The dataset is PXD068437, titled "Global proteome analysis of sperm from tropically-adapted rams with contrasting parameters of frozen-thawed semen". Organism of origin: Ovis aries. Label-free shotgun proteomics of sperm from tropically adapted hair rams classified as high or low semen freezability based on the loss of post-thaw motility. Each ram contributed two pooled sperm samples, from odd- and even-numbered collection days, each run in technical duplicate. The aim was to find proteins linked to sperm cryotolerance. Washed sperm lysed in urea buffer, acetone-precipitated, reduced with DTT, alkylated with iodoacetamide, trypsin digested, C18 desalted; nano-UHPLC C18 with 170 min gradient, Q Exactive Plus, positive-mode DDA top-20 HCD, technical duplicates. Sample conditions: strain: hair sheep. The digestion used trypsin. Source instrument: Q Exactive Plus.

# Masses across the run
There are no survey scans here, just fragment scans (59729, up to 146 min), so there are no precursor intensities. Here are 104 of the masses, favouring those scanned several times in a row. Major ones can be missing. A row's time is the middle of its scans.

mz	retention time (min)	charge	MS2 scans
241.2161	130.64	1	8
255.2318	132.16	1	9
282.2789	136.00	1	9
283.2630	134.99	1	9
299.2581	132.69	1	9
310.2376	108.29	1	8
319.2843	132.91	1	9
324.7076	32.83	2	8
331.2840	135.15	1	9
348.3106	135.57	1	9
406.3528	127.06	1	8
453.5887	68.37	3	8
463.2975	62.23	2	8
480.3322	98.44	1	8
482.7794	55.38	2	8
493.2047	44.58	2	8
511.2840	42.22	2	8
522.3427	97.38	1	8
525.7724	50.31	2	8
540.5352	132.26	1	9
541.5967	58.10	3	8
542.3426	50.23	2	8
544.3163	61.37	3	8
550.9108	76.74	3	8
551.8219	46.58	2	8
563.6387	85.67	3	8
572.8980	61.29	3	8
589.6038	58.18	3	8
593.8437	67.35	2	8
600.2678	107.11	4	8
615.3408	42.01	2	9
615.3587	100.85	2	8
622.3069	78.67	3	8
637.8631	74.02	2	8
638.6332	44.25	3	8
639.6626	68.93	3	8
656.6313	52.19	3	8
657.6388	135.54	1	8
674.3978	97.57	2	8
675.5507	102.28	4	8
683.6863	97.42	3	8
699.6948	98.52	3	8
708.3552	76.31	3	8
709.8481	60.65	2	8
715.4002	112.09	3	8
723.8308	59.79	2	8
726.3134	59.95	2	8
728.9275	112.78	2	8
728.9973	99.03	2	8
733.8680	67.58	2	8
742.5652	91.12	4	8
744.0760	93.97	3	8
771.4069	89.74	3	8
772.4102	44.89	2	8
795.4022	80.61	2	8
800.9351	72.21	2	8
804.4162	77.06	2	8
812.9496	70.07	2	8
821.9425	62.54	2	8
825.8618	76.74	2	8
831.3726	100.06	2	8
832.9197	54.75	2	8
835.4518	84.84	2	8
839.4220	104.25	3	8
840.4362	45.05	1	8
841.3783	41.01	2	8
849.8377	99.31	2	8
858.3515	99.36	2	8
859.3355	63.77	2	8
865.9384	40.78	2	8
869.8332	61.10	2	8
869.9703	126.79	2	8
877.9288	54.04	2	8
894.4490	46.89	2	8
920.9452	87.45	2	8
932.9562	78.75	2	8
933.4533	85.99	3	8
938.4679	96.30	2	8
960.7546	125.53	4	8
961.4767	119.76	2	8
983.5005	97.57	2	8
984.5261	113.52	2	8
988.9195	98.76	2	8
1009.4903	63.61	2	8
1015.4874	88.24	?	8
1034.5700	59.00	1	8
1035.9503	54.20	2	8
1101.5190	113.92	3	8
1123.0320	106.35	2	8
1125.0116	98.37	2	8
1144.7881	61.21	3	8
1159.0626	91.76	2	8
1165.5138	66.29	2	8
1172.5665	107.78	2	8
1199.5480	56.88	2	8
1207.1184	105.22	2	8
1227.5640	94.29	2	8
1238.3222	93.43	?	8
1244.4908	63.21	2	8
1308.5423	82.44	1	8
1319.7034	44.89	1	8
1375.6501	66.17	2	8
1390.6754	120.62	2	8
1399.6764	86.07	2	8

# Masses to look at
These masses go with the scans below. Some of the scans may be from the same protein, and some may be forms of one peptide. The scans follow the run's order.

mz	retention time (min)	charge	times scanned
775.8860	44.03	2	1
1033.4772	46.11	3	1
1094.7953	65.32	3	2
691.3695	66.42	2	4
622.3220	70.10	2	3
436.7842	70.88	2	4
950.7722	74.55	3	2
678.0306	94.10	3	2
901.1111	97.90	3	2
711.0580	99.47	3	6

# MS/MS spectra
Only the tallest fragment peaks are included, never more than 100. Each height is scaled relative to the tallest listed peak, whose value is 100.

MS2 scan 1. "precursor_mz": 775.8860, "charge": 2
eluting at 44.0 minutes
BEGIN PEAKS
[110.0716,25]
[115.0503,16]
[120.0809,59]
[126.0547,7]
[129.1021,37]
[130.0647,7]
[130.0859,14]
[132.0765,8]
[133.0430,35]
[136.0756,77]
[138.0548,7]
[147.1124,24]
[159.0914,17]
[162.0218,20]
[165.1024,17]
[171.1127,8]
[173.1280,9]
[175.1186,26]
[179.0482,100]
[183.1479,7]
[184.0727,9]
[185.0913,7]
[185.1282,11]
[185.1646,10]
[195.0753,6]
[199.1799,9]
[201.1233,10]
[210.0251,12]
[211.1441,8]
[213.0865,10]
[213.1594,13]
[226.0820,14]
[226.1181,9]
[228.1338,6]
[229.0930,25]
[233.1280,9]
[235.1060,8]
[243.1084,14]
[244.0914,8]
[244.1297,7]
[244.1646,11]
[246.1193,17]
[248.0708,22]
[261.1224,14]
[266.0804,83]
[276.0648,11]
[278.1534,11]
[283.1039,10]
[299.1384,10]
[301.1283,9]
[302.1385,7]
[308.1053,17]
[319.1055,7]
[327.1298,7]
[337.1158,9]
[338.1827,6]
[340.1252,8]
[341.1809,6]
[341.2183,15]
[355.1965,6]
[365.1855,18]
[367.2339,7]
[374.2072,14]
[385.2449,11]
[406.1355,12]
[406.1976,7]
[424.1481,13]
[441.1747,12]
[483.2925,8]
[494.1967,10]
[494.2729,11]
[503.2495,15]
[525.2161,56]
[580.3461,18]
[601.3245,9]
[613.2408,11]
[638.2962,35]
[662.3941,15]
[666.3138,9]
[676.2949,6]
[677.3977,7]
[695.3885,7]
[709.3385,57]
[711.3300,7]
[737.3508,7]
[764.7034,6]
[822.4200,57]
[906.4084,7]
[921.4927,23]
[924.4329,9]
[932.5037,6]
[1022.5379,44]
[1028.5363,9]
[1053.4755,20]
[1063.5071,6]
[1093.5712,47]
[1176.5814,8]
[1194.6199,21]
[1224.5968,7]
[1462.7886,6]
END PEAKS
Interpretation: GGNQTATVIALC(cam)SMK
Posterior probability: 99%
Other candidates: none found
Source protein: Outer dynein arm docking complex subunit 2 (ODAD2, A0AC11C926)
Fragment matches:
- 147.1124: y1 +K
- 278.1534: y2 +M
- 365.1855: y3 +S
- 525.2161: y4 +C(cam)
- 638.2962: y5 +L
- 709.3385: y6 +A
- 822.4200: y7 +I
- 921.4927: y8 +V
- 1022.5379: y9 +T
- 1093.5712: y10 +A
- 1194.6199: y11 +T
- 115.0503: b2 +GG
- 229.0930: b3 +N
- 129.1021: y1-H2O
- 130.0859: y1-NH3
- 340.1252: b4-NH3
- 441.1747: b5-NH3
- 385.2449: int ATVI
- 133.0430: Imm-C(cam)

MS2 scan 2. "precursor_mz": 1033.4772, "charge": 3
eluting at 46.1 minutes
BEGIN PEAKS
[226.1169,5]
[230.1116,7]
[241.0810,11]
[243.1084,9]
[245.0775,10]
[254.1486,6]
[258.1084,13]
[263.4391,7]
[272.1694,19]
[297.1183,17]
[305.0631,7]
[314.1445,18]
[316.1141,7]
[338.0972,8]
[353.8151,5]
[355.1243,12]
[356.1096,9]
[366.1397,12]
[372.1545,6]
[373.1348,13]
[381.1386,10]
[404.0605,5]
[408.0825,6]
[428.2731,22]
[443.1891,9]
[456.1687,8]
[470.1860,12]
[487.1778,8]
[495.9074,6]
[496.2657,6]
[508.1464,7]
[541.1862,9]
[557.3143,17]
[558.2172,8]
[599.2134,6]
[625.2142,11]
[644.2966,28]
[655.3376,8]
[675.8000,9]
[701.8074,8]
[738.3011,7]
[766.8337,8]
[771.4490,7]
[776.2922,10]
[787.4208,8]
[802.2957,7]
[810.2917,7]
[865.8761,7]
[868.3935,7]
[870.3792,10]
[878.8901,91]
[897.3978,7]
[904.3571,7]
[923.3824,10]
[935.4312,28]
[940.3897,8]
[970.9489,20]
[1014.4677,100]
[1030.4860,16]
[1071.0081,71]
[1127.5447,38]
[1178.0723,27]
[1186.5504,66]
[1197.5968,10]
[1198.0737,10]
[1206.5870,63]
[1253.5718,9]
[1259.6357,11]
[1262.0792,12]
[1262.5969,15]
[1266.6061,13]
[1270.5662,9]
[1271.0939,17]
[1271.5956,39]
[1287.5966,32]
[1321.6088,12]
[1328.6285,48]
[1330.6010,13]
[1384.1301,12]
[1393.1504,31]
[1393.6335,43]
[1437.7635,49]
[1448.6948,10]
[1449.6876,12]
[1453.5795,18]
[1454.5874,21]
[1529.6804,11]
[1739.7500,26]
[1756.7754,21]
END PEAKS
Interpretation: ANQEDEGTLISALPQEDQESEQEERPR
Posterior probability: 99%
Other candidates: none found
Source protein: Golgi associated RAB2 interactor family member 4 (GARIN4, A0AC11CAR4)
Fragment matches:
- 272.1694: y2 +PR
- 428.2731: y3 +R
- 557.3143: y4 +E
- 1030.4860: y8
- 1287.5966: y10 +QE
- 644.2966: y10++
- 701.8074: y11++ +D
- 1756.7754: y14 +PQE
- 878.8901: y14++
- 935.4312: y15++ +L
- 970.9489: y16++ +A
- 1014.4677: y17++ +S
- 1071.0081: y18++ +I
- 1127.5447: y19++ +L
- 1178.0723: y20++ +T
- 1206.5870: y21++ +G
- 1271.0939: y22++ +E
- 1328.6285: y23++ +D
- 1393.1504: y24++ +E
- 314.1445: b3 +ANQ
- 443.1891: b4 +E
- 558.2172: b5 +D
- 1270.5662: y10-NH3
- 1739.7500: y14-NH3
- 870.3792: y14-NH3++
- 1197.5968: y21-H2O++
- 1198.0737: y21-NH3++
- 1262.0792: y22-H2O++
- 1262.5969: y22-NH3++
- 1384.1301: y24-H2O++
- 297.1183: b3-NH3
- 541.1862: b5-NH3
- 940.3897: b9-H2O
- 226.1169: int PQ
- 230.1116: int QE-CO
- 243.1084: int NQ
- 245.0775: int ED
- 258.1084: int QE
- 355.1243: int QED-H2O
- 373.1348: int QED
- 470.1860: int PQED
- 487.1778: int NQED
- 1271.5956: y22++ M+1

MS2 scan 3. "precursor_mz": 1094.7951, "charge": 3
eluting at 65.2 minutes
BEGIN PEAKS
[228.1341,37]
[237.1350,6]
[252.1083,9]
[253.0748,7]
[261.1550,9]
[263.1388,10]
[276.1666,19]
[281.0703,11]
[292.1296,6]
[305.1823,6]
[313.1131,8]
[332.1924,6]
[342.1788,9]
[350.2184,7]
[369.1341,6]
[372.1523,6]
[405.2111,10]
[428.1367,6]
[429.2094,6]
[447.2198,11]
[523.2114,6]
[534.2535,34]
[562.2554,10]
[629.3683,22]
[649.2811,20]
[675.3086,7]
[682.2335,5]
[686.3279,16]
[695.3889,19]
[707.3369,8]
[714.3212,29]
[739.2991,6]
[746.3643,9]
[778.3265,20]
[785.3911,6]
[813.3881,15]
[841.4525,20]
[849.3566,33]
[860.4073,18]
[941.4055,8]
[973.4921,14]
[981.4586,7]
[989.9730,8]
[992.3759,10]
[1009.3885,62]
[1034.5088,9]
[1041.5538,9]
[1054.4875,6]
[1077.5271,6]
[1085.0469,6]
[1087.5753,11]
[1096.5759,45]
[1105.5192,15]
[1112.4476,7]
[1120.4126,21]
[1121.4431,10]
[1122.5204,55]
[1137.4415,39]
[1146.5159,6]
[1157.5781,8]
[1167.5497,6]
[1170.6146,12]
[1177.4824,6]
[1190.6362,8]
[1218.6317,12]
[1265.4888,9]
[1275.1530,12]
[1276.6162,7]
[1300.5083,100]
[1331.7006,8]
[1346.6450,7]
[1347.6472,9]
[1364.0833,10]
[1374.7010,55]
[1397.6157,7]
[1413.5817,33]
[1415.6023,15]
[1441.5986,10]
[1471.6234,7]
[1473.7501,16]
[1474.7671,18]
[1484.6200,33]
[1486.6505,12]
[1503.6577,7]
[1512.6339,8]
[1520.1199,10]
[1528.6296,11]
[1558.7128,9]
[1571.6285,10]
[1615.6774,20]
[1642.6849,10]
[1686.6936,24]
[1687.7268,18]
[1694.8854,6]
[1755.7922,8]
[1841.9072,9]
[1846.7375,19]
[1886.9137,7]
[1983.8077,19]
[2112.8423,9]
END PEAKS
Interpretation: NLNSENEQLQEHC(cam)AMAIYQC(cam)AEDEETR
Posterior probability: 99%
Other candidates: none found
Source protein: Outer dynein arm docking complex subunit 2 (ODAD2, A0AC11C926)
Fragment matches:
- 276.1666: y2 +TR
- 405.2111: y3 +E
- 534.2535: y4 +E
- 649.2811: y5 +D
- 778.3265: y6 +E
- 849.3566: y7 +A
- 1009.3885: y8 +C(cam)
- 1137.4415: y9 +Q
- 1300.5083: y10 +Y
- 1413.5817: y11 +I
- 1484.6200: y12 +A
- 1615.6774: y13 +M
- 1686.6936: y14 +A
- 1846.7375: y15 +C(cam)
- 1983.8077: y16 +H
- 2112.8423: y17 +E
- 1177.4824: y19++ +LQ
- 228.1341: b2 +NL
- 342.1788: b3 +N
- 429.2094: b4 +S
- 992.3759: y8-NH3
- 1120.4126: y9-NH3
- 1112.4476: y18-NH3++
- 369.1341: int HC(cam)A
- 372.1523: int NEQ

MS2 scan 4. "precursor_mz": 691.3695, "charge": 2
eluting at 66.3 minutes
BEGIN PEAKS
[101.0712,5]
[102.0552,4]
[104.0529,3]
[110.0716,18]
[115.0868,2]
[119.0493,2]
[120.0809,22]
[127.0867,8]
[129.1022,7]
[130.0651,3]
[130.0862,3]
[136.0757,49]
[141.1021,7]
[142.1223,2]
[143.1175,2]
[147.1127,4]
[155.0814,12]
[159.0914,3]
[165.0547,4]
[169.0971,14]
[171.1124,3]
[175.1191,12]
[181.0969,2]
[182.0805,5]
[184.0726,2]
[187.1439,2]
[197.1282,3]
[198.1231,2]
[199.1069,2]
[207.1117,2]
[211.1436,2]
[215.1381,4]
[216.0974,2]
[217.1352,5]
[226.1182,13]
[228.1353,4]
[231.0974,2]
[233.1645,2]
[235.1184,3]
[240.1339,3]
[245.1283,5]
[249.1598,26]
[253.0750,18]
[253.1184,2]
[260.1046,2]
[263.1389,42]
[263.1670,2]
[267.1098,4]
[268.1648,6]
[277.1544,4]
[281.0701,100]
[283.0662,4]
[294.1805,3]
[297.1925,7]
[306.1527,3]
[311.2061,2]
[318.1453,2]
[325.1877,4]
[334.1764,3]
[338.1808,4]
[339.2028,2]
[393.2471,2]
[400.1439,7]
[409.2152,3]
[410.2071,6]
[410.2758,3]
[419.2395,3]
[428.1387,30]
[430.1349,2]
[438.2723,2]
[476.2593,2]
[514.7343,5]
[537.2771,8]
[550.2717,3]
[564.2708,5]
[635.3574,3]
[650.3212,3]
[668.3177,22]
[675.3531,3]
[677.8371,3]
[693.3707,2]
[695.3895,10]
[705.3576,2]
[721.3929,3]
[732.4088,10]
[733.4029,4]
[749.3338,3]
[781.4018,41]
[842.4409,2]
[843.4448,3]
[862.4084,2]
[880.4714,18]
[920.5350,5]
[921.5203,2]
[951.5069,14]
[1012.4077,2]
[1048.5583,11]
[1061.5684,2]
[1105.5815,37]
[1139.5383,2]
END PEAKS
Interpretation: YLGPAVLMQAYR
Posterior probability: 99%
Other candidates: none found
Source protein: Succinate dehydrogenase complex iron sulfur subunit B (SDHB, A0AC11BNX3)
Fragment matches:
- 175.1191: y1 +R
- 338.1808: y2 +Y
- 409.2152: y3 +A
- 537.2771: y4 +Q
- 668.3177: y5 +M
- 781.4018: y6 +L
- 880.4714: y7 +V
- 951.5069: y8 +A
- 476.2593: y8++
- 1048.5583: y9 +P
- 1105.5815: y10 +G
- 277.1544: b2 +YL
- 334.1764: b3 +G
- 249.1598: a2
- 226.1182: int GPA
- 268.1648: int LGP
- 325.1877: int GPAV
- 339.2028: int LGPA
- 101.0712: Imm-Q
- 104.0529: Imm-M
- 136.0757: Imm-Y

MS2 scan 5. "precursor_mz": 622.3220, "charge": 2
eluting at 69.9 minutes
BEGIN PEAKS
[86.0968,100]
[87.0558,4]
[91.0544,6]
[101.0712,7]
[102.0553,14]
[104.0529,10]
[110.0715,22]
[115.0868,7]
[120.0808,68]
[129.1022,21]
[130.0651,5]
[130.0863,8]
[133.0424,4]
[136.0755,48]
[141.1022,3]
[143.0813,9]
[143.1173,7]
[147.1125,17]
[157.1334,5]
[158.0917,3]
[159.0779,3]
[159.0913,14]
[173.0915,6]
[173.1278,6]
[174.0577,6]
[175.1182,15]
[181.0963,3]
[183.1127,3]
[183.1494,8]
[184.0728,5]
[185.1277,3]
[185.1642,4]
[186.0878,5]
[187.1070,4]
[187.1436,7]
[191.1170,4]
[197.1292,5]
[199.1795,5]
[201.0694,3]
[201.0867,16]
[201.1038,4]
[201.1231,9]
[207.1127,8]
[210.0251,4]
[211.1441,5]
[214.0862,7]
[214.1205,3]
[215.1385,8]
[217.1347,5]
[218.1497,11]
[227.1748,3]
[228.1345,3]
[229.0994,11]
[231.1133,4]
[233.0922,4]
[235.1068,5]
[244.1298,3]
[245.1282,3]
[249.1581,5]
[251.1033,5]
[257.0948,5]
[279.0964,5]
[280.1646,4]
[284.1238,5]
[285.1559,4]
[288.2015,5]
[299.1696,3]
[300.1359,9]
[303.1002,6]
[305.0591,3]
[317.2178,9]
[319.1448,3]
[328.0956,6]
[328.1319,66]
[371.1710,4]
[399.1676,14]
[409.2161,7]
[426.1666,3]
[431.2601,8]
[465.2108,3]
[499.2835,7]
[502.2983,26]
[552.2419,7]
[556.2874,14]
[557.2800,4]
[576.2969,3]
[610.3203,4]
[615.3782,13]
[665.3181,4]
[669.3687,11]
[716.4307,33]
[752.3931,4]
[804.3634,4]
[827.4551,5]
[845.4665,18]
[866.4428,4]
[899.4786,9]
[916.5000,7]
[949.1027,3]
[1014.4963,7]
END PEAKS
Interpretation: C(pyrocam)LAAETIANVAK
Posterior probability: 75%
Other candidates: none found
Source protein: Outer dynein arm docking complex subunit 2 (ODAD2, A0AC11C926), if the peptide is right
Fragment matches:
- 147.1125: y1 +K
- 218.1497: y2 +A
- 317.2178: y3 +V
- 431.2601: y4 +N
- 502.2983: y5 +A
- 615.3782: y6 +I
- 716.4307: y7 +T
- 845.4665: y8 +E
- 916.5000: y9 +A
- 257.0948: b2 +C(pyrocam)L
- 328.1319: b3 +A
- 399.1676: b4 +A
- 129.1022: y1-H2O
- 130.0863: y1-NH3
- 201.1231: y2-NH3
- 827.4551: y8-H2O
- 899.4786: y9-NH3
- 229.0994: a2
- 300.1359: a3
- 371.1710: a4
- 285.1559: int ANV
- 299.1696: int IAN
- 86.0968: Imm-L/I
- 87.0558: Imm-N
- 102.0553: Imm-E

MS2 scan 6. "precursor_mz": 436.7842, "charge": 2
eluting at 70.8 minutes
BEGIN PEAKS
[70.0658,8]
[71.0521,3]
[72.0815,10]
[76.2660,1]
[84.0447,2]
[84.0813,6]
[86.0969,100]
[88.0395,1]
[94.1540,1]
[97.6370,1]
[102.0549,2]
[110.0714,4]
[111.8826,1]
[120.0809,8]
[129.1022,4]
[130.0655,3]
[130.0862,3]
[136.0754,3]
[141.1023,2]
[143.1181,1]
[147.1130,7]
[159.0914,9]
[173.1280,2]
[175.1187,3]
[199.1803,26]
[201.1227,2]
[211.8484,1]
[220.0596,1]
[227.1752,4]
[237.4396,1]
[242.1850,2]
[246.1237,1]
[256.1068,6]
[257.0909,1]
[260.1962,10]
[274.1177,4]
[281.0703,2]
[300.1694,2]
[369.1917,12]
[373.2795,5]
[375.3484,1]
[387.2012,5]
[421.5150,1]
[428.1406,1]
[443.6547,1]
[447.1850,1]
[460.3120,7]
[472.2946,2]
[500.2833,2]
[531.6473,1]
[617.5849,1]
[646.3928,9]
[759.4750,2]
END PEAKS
Interpretation: LLWSLLK
Posterior probability: 99%
Other candidates: none found
Source protein: Outer dynein arm docking complex subunit 2 (ODAD2, A0AC11C926)
Fragment matches:
- 147.1130: y1 +K
- 260.1962: y2 +L
- 373.2795: y3 +L
- 460.3120: y4 +S
- 646.3928: y5 +W
- 759.4750: y6 +L
- 227.1752: b2 +LL
- 500.2833: b4 +WS
- 129.1022: y1-H2O
- 130.0862: y1-NH3
- 242.1850: y2-H2O
- 199.1803: a2
- 472.2946: a4
- 173.1280: int SL-CO
- 201.1227: int SL
- 246.1237: int WS-CO
- 256.1068: int WS-H2O
- 274.1177: int WS
- 300.1694: int LW
- 369.1917: int LWS-H2O
- 387.2012: int LWS
- 84.0813: Imm-K-NH3
- 86.0969: Imm-L/I
- 159.0914: Imm-W

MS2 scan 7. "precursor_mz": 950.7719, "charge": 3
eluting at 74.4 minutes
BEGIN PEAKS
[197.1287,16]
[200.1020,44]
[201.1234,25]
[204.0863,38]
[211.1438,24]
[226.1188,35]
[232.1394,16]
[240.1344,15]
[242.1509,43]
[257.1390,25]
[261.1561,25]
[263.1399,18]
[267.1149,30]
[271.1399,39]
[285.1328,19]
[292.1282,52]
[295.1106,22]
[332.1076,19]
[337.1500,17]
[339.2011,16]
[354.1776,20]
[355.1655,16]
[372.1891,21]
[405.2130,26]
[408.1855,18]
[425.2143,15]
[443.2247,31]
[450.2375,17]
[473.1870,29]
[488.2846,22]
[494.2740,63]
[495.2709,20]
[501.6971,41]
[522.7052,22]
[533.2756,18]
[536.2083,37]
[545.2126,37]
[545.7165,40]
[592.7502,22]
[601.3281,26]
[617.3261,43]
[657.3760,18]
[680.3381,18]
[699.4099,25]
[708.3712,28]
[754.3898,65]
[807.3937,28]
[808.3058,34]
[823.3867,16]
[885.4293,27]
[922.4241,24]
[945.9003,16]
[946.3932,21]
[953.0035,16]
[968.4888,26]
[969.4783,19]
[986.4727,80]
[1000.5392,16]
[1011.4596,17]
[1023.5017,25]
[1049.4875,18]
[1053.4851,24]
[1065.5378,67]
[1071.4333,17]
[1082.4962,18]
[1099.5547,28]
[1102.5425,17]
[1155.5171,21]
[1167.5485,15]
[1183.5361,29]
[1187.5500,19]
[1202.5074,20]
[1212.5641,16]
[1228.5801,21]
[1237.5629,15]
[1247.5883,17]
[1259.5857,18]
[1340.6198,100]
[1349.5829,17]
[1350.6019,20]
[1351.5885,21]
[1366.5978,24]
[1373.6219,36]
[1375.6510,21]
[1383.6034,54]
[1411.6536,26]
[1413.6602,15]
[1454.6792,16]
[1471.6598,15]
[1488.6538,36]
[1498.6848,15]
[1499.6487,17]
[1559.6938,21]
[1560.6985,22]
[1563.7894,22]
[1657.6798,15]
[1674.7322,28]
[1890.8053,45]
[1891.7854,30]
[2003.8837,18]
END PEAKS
Interpretation: ATAQALYQLSEDADNC(cam)ITMHENGAVK
Posterior probability: 99%
Other candidates: none found
Source protein: Outer dynein arm docking complex subunit 2 (ODAD2, A0AC11C926)
Fragment matches:
- 488.2846: y5
- 617.3261: y6 +E
- 754.3898: y7 +H
- 885.4293: y8 +M
- 986.4727: y9 +T
- 1099.5547: y10 +I
- 1259.5857: y11 +C(cam)
- 1373.6219: y12 +N
- 1488.6538: y13 +D
- 1559.6938: y14 +A
- 1674.7322: y15 +D
- 1890.8053: y17 +SE
- 945.9003: y17++
- 2003.8837: y18 +L
- 372.1891: b4
- 443.2247: b5 +A
- 1657.6798: y15-NH3
- 226.1188: b3-H2O
- 354.1776: b4-H2O
- 355.1655: b4-NH3
- 425.2143: b5-H2O
- 271.1399: int AQA
- 332.1076: int SED
- 405.2130: int LYQ
- 1560.6985: y14 M+1

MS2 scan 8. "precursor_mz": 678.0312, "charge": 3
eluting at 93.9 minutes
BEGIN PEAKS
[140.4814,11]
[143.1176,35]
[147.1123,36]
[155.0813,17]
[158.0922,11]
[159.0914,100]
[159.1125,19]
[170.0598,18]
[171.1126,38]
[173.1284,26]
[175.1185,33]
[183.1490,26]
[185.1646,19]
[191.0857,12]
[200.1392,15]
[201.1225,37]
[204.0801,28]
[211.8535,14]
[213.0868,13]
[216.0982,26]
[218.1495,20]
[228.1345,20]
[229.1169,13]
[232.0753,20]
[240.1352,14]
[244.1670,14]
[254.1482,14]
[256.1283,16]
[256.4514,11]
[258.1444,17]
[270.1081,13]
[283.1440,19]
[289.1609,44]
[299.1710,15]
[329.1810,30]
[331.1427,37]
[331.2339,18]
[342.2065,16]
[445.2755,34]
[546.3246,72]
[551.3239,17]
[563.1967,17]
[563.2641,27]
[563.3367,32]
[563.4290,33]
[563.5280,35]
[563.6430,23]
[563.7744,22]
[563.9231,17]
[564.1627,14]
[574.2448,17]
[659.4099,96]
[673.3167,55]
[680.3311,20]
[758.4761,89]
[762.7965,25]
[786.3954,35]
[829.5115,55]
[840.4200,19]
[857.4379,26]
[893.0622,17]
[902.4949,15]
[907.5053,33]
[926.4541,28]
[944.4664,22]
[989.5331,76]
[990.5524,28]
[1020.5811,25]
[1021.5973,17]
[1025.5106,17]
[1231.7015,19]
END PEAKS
Interpretation: SDNKEVLASVC(cam)AVITNIAK
Posterior probability: 99%
Other candidates: none found
Source protein: Outer dynein arm docking complex subunit 2 (ODAD2, A0AC11C926)
Fragment matches:
- 147.1123: y1 +K
- 218.1495: y2 +A
- 331.2339: y3 +I
- 445.2755: y4 +N
- 546.3246: y5 +T
- 659.4099: y6 +I
- 758.4761: y7 +V
- 829.5115: y8 +A
- 989.5331: y9 +C(cam)
- 574.2448: b5
- 673.3167: b6 +V
- 786.3954: b7 +L
- 857.4379: b8 +A
- 944.4664: b9 +S
- 200.1392: y2-H2O
- 201.1225: y2-NH3
- 926.4541: b9-H2O
- 240.1352: int ASV-H2O
- 258.1444: int ASV
- 299.1710: int NIA
- 329.1810: int ITN
- 331.1427: int VC(cam)A

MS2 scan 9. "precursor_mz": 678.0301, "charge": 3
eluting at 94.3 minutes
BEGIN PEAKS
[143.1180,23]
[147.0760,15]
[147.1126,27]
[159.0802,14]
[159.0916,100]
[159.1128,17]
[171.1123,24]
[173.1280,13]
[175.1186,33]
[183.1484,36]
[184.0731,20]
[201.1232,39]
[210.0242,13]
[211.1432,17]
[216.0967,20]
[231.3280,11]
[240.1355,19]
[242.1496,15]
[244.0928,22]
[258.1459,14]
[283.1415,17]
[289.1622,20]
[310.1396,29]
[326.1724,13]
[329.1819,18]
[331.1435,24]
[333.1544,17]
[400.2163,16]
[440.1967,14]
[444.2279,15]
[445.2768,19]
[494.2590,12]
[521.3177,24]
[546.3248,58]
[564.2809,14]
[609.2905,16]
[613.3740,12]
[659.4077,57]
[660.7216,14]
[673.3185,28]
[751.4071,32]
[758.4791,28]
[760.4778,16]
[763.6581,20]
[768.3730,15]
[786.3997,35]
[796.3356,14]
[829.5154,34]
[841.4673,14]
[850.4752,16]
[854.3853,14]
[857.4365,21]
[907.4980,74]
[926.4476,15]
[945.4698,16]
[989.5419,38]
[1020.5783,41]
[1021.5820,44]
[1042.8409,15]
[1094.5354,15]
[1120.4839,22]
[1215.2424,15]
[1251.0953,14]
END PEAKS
Same precursor as scan 8 and at about the same time. Recurring here: that scan's b8, y1, y4, y5, y6, y7, y8 and y9.
Interpretation: SDNKEVLASVC(cam)AVITNIAK
Posterior probability: 99%
Other candidates: none found
Source protein: Outer dynein arm docking complex subunit 2 (ODAD2, A0AC11C926)
Fragment matches:
- 147.1126: y1 +K
- 445.2768: y4 +NIA
- 546.3248: y5 +T
- 659.4077: y6 +I
- 758.4791: y7 +V
- 829.5154: y8 +A
- 989.5419: y9 +C(cam)
- 673.3185: b6
- 786.3997: b7 +L
- 857.4365: b8 +A
- 201.1232: y2-NH3
- 240.1355: int ASV-H2O
- 258.1459: int ASV
- 329.1819: int ITN
- 331.1435: int VC(cam)A
- 400.2163: int TNIA
- 444.2279: int C(cam)AVI

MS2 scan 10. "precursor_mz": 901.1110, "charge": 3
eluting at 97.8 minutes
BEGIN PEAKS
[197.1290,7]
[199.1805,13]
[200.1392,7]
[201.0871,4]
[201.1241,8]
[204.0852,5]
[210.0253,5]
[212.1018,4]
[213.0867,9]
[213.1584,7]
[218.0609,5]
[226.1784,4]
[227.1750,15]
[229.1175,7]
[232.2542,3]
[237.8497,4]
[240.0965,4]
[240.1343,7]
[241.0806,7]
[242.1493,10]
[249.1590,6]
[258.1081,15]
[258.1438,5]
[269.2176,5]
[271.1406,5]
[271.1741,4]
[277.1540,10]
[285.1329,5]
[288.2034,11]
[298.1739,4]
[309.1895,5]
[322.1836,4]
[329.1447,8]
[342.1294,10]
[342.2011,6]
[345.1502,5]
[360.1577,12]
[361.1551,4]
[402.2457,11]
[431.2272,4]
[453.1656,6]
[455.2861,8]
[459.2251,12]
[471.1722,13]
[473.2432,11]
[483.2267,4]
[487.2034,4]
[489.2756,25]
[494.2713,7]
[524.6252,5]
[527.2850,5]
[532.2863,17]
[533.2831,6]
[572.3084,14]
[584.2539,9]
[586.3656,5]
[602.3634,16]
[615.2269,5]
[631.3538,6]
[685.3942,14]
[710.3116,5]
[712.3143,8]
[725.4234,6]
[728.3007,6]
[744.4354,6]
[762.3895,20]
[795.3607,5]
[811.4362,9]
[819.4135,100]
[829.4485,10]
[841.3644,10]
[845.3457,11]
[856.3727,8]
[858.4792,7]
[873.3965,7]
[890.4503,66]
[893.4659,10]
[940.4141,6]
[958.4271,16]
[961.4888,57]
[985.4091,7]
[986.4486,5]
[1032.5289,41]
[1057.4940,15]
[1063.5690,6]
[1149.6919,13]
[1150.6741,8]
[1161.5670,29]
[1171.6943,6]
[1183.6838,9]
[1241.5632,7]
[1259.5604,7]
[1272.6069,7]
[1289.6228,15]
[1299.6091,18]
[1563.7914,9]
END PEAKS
Interpretation: LLLDMVGSPDEELQEAAAGC(cam)ISNIR
Posterior probability: 99%
Other candidates: none found
Source protein: Outer dynein arm docking complex subunit 2 (ODAD2, A0AC11C926)
Fragment matches:
- 288.2034: y2 +IR
- 402.2457: y3 +N
- 489.2756: y4 +S
- 602.3634: y5 +I
- 762.3895: y6 +C(cam)
- 819.4135: y7 +G
- 890.4503: y8 +A
- 961.4888: y9 +A
- 1032.5289: y10 +A
- 1161.5670: y11 +E
- 1289.6228: y12 +Q
- 227.1750: b2 +LL
- 455.2861: b4 +LD
- 685.3942: b6 +MV
- 829.4485: b8 +GS
- 1299.6091: b12
- 271.1741: y2-NH3
- 1272.6069: y12-NH3
- 811.4362: b8-H2O
- 199.1805: a2
- 201.0871: int EA
- 201.1241: int IS
- 213.0867: int PD
- 218.0609: int GC(cam)
- 229.1175: int LD
- 240.0965: int QE-H2O
- 242.1493: int LQ
- 258.1081: int QE
- 271.1406: int AAAG
- 329.1447: int QEA
- 342.1294: int PDE
- 342.2011: int LLD
- 360.1577: int LDM
- 361.1551: int C(cam)IS
- 459.2251: int LDMV
- 471.1722: int PDEE
- 473.2432: int LLDM
- 487.2034: int DEEL
- 584.2539: int PDEEL
- 712.3143: int PDEELQ

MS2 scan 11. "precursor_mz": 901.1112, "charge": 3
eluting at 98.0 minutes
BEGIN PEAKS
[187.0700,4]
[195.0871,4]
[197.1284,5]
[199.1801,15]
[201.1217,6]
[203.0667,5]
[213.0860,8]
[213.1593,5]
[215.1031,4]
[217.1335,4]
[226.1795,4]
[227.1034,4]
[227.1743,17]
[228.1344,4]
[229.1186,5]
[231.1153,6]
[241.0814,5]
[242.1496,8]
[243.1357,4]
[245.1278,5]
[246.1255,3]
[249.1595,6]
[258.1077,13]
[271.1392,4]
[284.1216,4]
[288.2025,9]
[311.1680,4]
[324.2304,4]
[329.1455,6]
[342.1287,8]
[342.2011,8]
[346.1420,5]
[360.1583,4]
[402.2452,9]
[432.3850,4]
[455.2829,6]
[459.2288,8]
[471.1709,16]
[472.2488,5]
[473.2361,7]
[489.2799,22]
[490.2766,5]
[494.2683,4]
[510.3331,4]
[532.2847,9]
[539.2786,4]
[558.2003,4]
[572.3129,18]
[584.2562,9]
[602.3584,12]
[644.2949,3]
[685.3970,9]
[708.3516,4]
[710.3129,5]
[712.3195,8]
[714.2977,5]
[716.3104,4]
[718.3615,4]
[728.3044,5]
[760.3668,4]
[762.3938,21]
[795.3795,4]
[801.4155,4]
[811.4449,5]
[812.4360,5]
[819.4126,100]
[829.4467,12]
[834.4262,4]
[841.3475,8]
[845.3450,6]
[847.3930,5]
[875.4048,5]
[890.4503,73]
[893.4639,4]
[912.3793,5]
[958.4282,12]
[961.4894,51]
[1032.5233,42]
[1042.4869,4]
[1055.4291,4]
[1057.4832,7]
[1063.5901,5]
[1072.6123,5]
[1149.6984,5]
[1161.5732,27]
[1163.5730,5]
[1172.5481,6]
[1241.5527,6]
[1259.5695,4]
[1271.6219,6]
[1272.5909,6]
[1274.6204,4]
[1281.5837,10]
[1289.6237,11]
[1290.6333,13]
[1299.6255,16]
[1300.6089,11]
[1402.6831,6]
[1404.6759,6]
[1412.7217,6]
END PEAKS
The same precursor as scan 10 and at about the same time. Shared peaks include scan 10's y5, y6, y7, y8, y9, y10, y11 and y12.
Interpretation: LLLDMVGSPDEELQEAAAGC(cam)ISNIR
Posterior probability: 99%
Other candidates: none found
Source protein: Outer dynein arm docking complex subunit 2 (ODAD2, A0AC11C926)
Fragment matches:
- 288.2025: y2 +IR
- 402.2452: y3 +N
- 489.2799: y4 +S
- 602.3584: y5 +I
- 762.3938: y6 +C(cam)
- 819.4126: y7 +G
- 890.4503: y8 +A
- 961.4894: y9 +A
- 1032.5233: y10 +A
- 1161.5732: y11 +E
- 1289.6237: y12 +Q
- 1402.6831: y13 +L
- 227.1743: b2 +LL
- 455.2829: b4 +LD
- 685.3970: b6 +MV
- 829.4467: b8 +GS
- 1299.6255: b12
- 1412.7217: b13 +L
- 472.2488: y4-NH3
- 801.4155: y7-H2O
- 1271.6219: y12-H2O
- 1272.5909: y12-NH3
- 1172.5481: y22-H2O++
- 811.4449: b8-H2O
- 1281.5837: b12-H2O
- 199.1801: a2
- 201.1217: int IS
- 213.0860: int PD
- 228.1344: int NI
- 229.1186: int LD
- 231.1153: int MV
- 242.1496: int LQ
- 243.1357: int EL
- 258.1077: int QE
- 271.1392: int AAAG
- 329.1455: int QEA
- 342.1287: int PDE
- 342.2011: int LLD
- 346.1420: int DMV
- 360.1583: int LDM
- 459.2288: int LDMV
- 471.1709: int PDEE
- 584.2562: int PDEEL
- 1290.6333: y12 M+1

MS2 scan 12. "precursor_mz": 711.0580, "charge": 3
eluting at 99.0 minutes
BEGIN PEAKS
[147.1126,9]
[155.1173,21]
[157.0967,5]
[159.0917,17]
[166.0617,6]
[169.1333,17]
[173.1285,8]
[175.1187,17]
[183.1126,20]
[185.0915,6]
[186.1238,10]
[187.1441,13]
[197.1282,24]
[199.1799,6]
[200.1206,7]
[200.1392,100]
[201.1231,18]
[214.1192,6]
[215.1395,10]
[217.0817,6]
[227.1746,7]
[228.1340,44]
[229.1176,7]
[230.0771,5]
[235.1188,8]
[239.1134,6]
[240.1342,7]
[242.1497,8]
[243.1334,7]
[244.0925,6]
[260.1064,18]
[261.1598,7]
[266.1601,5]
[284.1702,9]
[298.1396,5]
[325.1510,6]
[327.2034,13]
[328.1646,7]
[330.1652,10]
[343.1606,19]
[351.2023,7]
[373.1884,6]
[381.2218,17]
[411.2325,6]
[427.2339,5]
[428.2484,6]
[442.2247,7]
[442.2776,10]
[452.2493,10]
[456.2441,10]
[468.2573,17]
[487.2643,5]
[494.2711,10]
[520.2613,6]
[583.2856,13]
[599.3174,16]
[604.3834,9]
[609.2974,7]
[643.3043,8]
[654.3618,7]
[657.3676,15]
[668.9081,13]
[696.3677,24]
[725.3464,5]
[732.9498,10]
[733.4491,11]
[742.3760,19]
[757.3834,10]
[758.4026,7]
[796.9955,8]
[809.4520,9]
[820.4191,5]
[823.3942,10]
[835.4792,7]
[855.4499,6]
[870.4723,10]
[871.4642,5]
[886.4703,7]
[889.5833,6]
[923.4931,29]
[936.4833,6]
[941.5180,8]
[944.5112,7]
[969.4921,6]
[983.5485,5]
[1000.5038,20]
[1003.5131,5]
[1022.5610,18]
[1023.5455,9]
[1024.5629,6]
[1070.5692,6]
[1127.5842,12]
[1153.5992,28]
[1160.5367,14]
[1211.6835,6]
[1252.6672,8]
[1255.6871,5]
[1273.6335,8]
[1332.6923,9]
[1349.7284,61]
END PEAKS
Interpretation: NIVDLGGLPVMVNILDSPHK
Posterior probability: 99%
Other candidates: none found
Source protein: Outer dynein arm docking complex subunit 2 (ODAD2, A0AC11C926)
Fragment matches:
- 147.1126: y1 +K
- 284.1702: y2 +H
- 381.2218: y3 +P
- 468.2573: y4 +S
- 583.2856: y5 +D
- 696.3677: y6 +L
- 809.4520: y7 +I
- 923.4931: y8 +N
- 1022.5610: y9 +V
- 1153.5992: y10 +M
- 1252.6672: y11 +V
- 1349.7284: y12 +P
- 228.1340: b2 +NI
- 327.2034: b3 +V
- 442.2247: b4 +D
- 266.1601: y2-H2O
- 1332.6923: y12-NH3
- 200.1392: a2
- 343.1606: int DLGG
- 427.2339: int PVMV
- 456.2441: int NILD
- 654.3618: int PVMVNI
Apparently also in the isolation window: TDLAQNVLLC(cam)GGSSLFTGFK [z=3] - b2 217.0817, b3 330.1652, y3 351.2023, y4 452.2493, y5 599.3174, b6 643.3043, b7 742.3760, b8 855.4499, y8 886.4703, y10 1000.5038, y11 1160.5367

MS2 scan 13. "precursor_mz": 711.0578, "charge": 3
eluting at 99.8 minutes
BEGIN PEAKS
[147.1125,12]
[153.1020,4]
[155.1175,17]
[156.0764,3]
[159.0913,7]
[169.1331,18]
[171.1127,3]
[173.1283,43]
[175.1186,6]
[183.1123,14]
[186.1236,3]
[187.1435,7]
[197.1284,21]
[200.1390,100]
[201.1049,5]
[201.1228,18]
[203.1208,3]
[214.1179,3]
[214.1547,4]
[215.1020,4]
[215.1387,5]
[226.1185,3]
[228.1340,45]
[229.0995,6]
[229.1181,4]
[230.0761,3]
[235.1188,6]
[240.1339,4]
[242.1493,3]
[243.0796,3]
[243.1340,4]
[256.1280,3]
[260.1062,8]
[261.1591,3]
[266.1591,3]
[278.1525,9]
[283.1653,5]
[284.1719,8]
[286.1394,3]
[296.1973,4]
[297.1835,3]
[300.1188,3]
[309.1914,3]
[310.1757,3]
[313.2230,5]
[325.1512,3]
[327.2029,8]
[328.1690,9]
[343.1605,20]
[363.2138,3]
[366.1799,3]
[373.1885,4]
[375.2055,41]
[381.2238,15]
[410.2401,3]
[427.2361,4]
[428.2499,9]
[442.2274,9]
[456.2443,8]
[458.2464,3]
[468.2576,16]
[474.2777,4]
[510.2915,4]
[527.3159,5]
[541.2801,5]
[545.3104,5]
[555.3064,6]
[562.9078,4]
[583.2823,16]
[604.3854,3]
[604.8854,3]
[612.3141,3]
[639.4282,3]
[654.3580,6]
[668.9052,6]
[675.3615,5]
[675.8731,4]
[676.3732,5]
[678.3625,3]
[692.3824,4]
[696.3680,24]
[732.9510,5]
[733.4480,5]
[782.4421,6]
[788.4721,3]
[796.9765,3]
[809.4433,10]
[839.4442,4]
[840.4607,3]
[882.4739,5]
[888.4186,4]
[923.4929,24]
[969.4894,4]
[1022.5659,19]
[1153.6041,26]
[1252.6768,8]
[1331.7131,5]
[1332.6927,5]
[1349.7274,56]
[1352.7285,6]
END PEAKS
The same precursor as scan 12. Recurring here: scan 12's y5, y6, y7, y8, y9, y10, y11 and y12.
Interpretation: NIVDLGGLPVMVNILDSPHK
Posterior probability: 99%
Other candidates: none found
Source protein: Outer dynein arm docking complex subunit 2 (ODAD2, A0AC11C926)
Fragment matches:
- 147.1125: y1 +K
- 284.1719: y2 +H
- 381.2238: y3 +P
- 468.2576: y4 +S
- 583.2823: y5 +D
- 696.3680: y6 +L
- 809.4433: y7 +I
- 923.4929: y8 +N
- 1022.5659: y9 +V
- 1153.6041: y10 +M
- 1252.6768: y11 +V
- 1349.7274: y12 +P
- 675.3615: y12++
- 228.1340: b2 +NI
- 327.2029: b3 +V
- 442.2274: b4 +D
- 555.3064: b5 +L
- 782.4421: b8 +GGL
- 266.1591: y2-H2O
- 363.2138: y3-H2O
- 226.1185: y4-NH3++
- 678.3625: y6-H2O
- 1331.7131: y12-H2O
- 1332.6927: y12-NH3
- 309.1914: b3-H2O
- 310.1757: b3-NH3
- 200.1390: a2
- 527.3159: a5
- 169.1331: int PV-CO
- 171.1127: int LG
- 186.1236: int VN-CO
- 197.1284: int PV
- 201.1228: int DL-CO
- 214.1179: int VN
- 215.1020: int VD
- 229.1181: int DL
- 235.1188: int PH
- 286.1394: int DLG
- 300.1188: int DSP
- 328.1690: int PVM
- 343.1605: int DLGG
- 427.2361: int PVMV
- 456.2443: int NILD
- 458.2464: int MVNI
- 541.2801: int PVMVN

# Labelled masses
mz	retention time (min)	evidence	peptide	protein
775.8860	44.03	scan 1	GGNQTATVIALC(cam)SMK	ODAD2
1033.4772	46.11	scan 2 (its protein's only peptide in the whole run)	ANQEDEGTLISALPQEDQESEQEERPR	GARIN4 (rests on one peptide)
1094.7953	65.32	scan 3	NLNSENEQLQEHC(cam)AMAIYQC(cam)AEDEETR	ODAD2
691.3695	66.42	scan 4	YLGPAVLMQAYR	SDHB
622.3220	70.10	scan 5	C(pyrocam)LAAETIANVAK (uncertain)	ODAD2, if the peptide is right
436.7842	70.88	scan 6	LLWSLLK	ODAD2
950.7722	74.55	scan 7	ATAQALYQLSEDADNC(cam)ITMHENGAVK	ODAD2
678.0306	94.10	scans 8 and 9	SDNKEVLASVC(cam)AVITNIAK	ODAD2
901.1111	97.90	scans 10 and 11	LLLDMVGSPDEELQEAAAGC(cam)ISNIR	ODAD2
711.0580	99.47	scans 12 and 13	NIVDLGGLPVMVNILDSPHK	ODAD2

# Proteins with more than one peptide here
- Scans 1, 3, 6, 7, 8, 9, 10, 11, 12 and 13: 7 peptides of Outer dynein arm docking complex subunit 2 (ODAD2, A0AC11C926). These scans cover residues 464-478, 531-550, 682-708, 843-849, 893-911 and 983-1033 of its 1045 residues. Scan 5 may belong here too.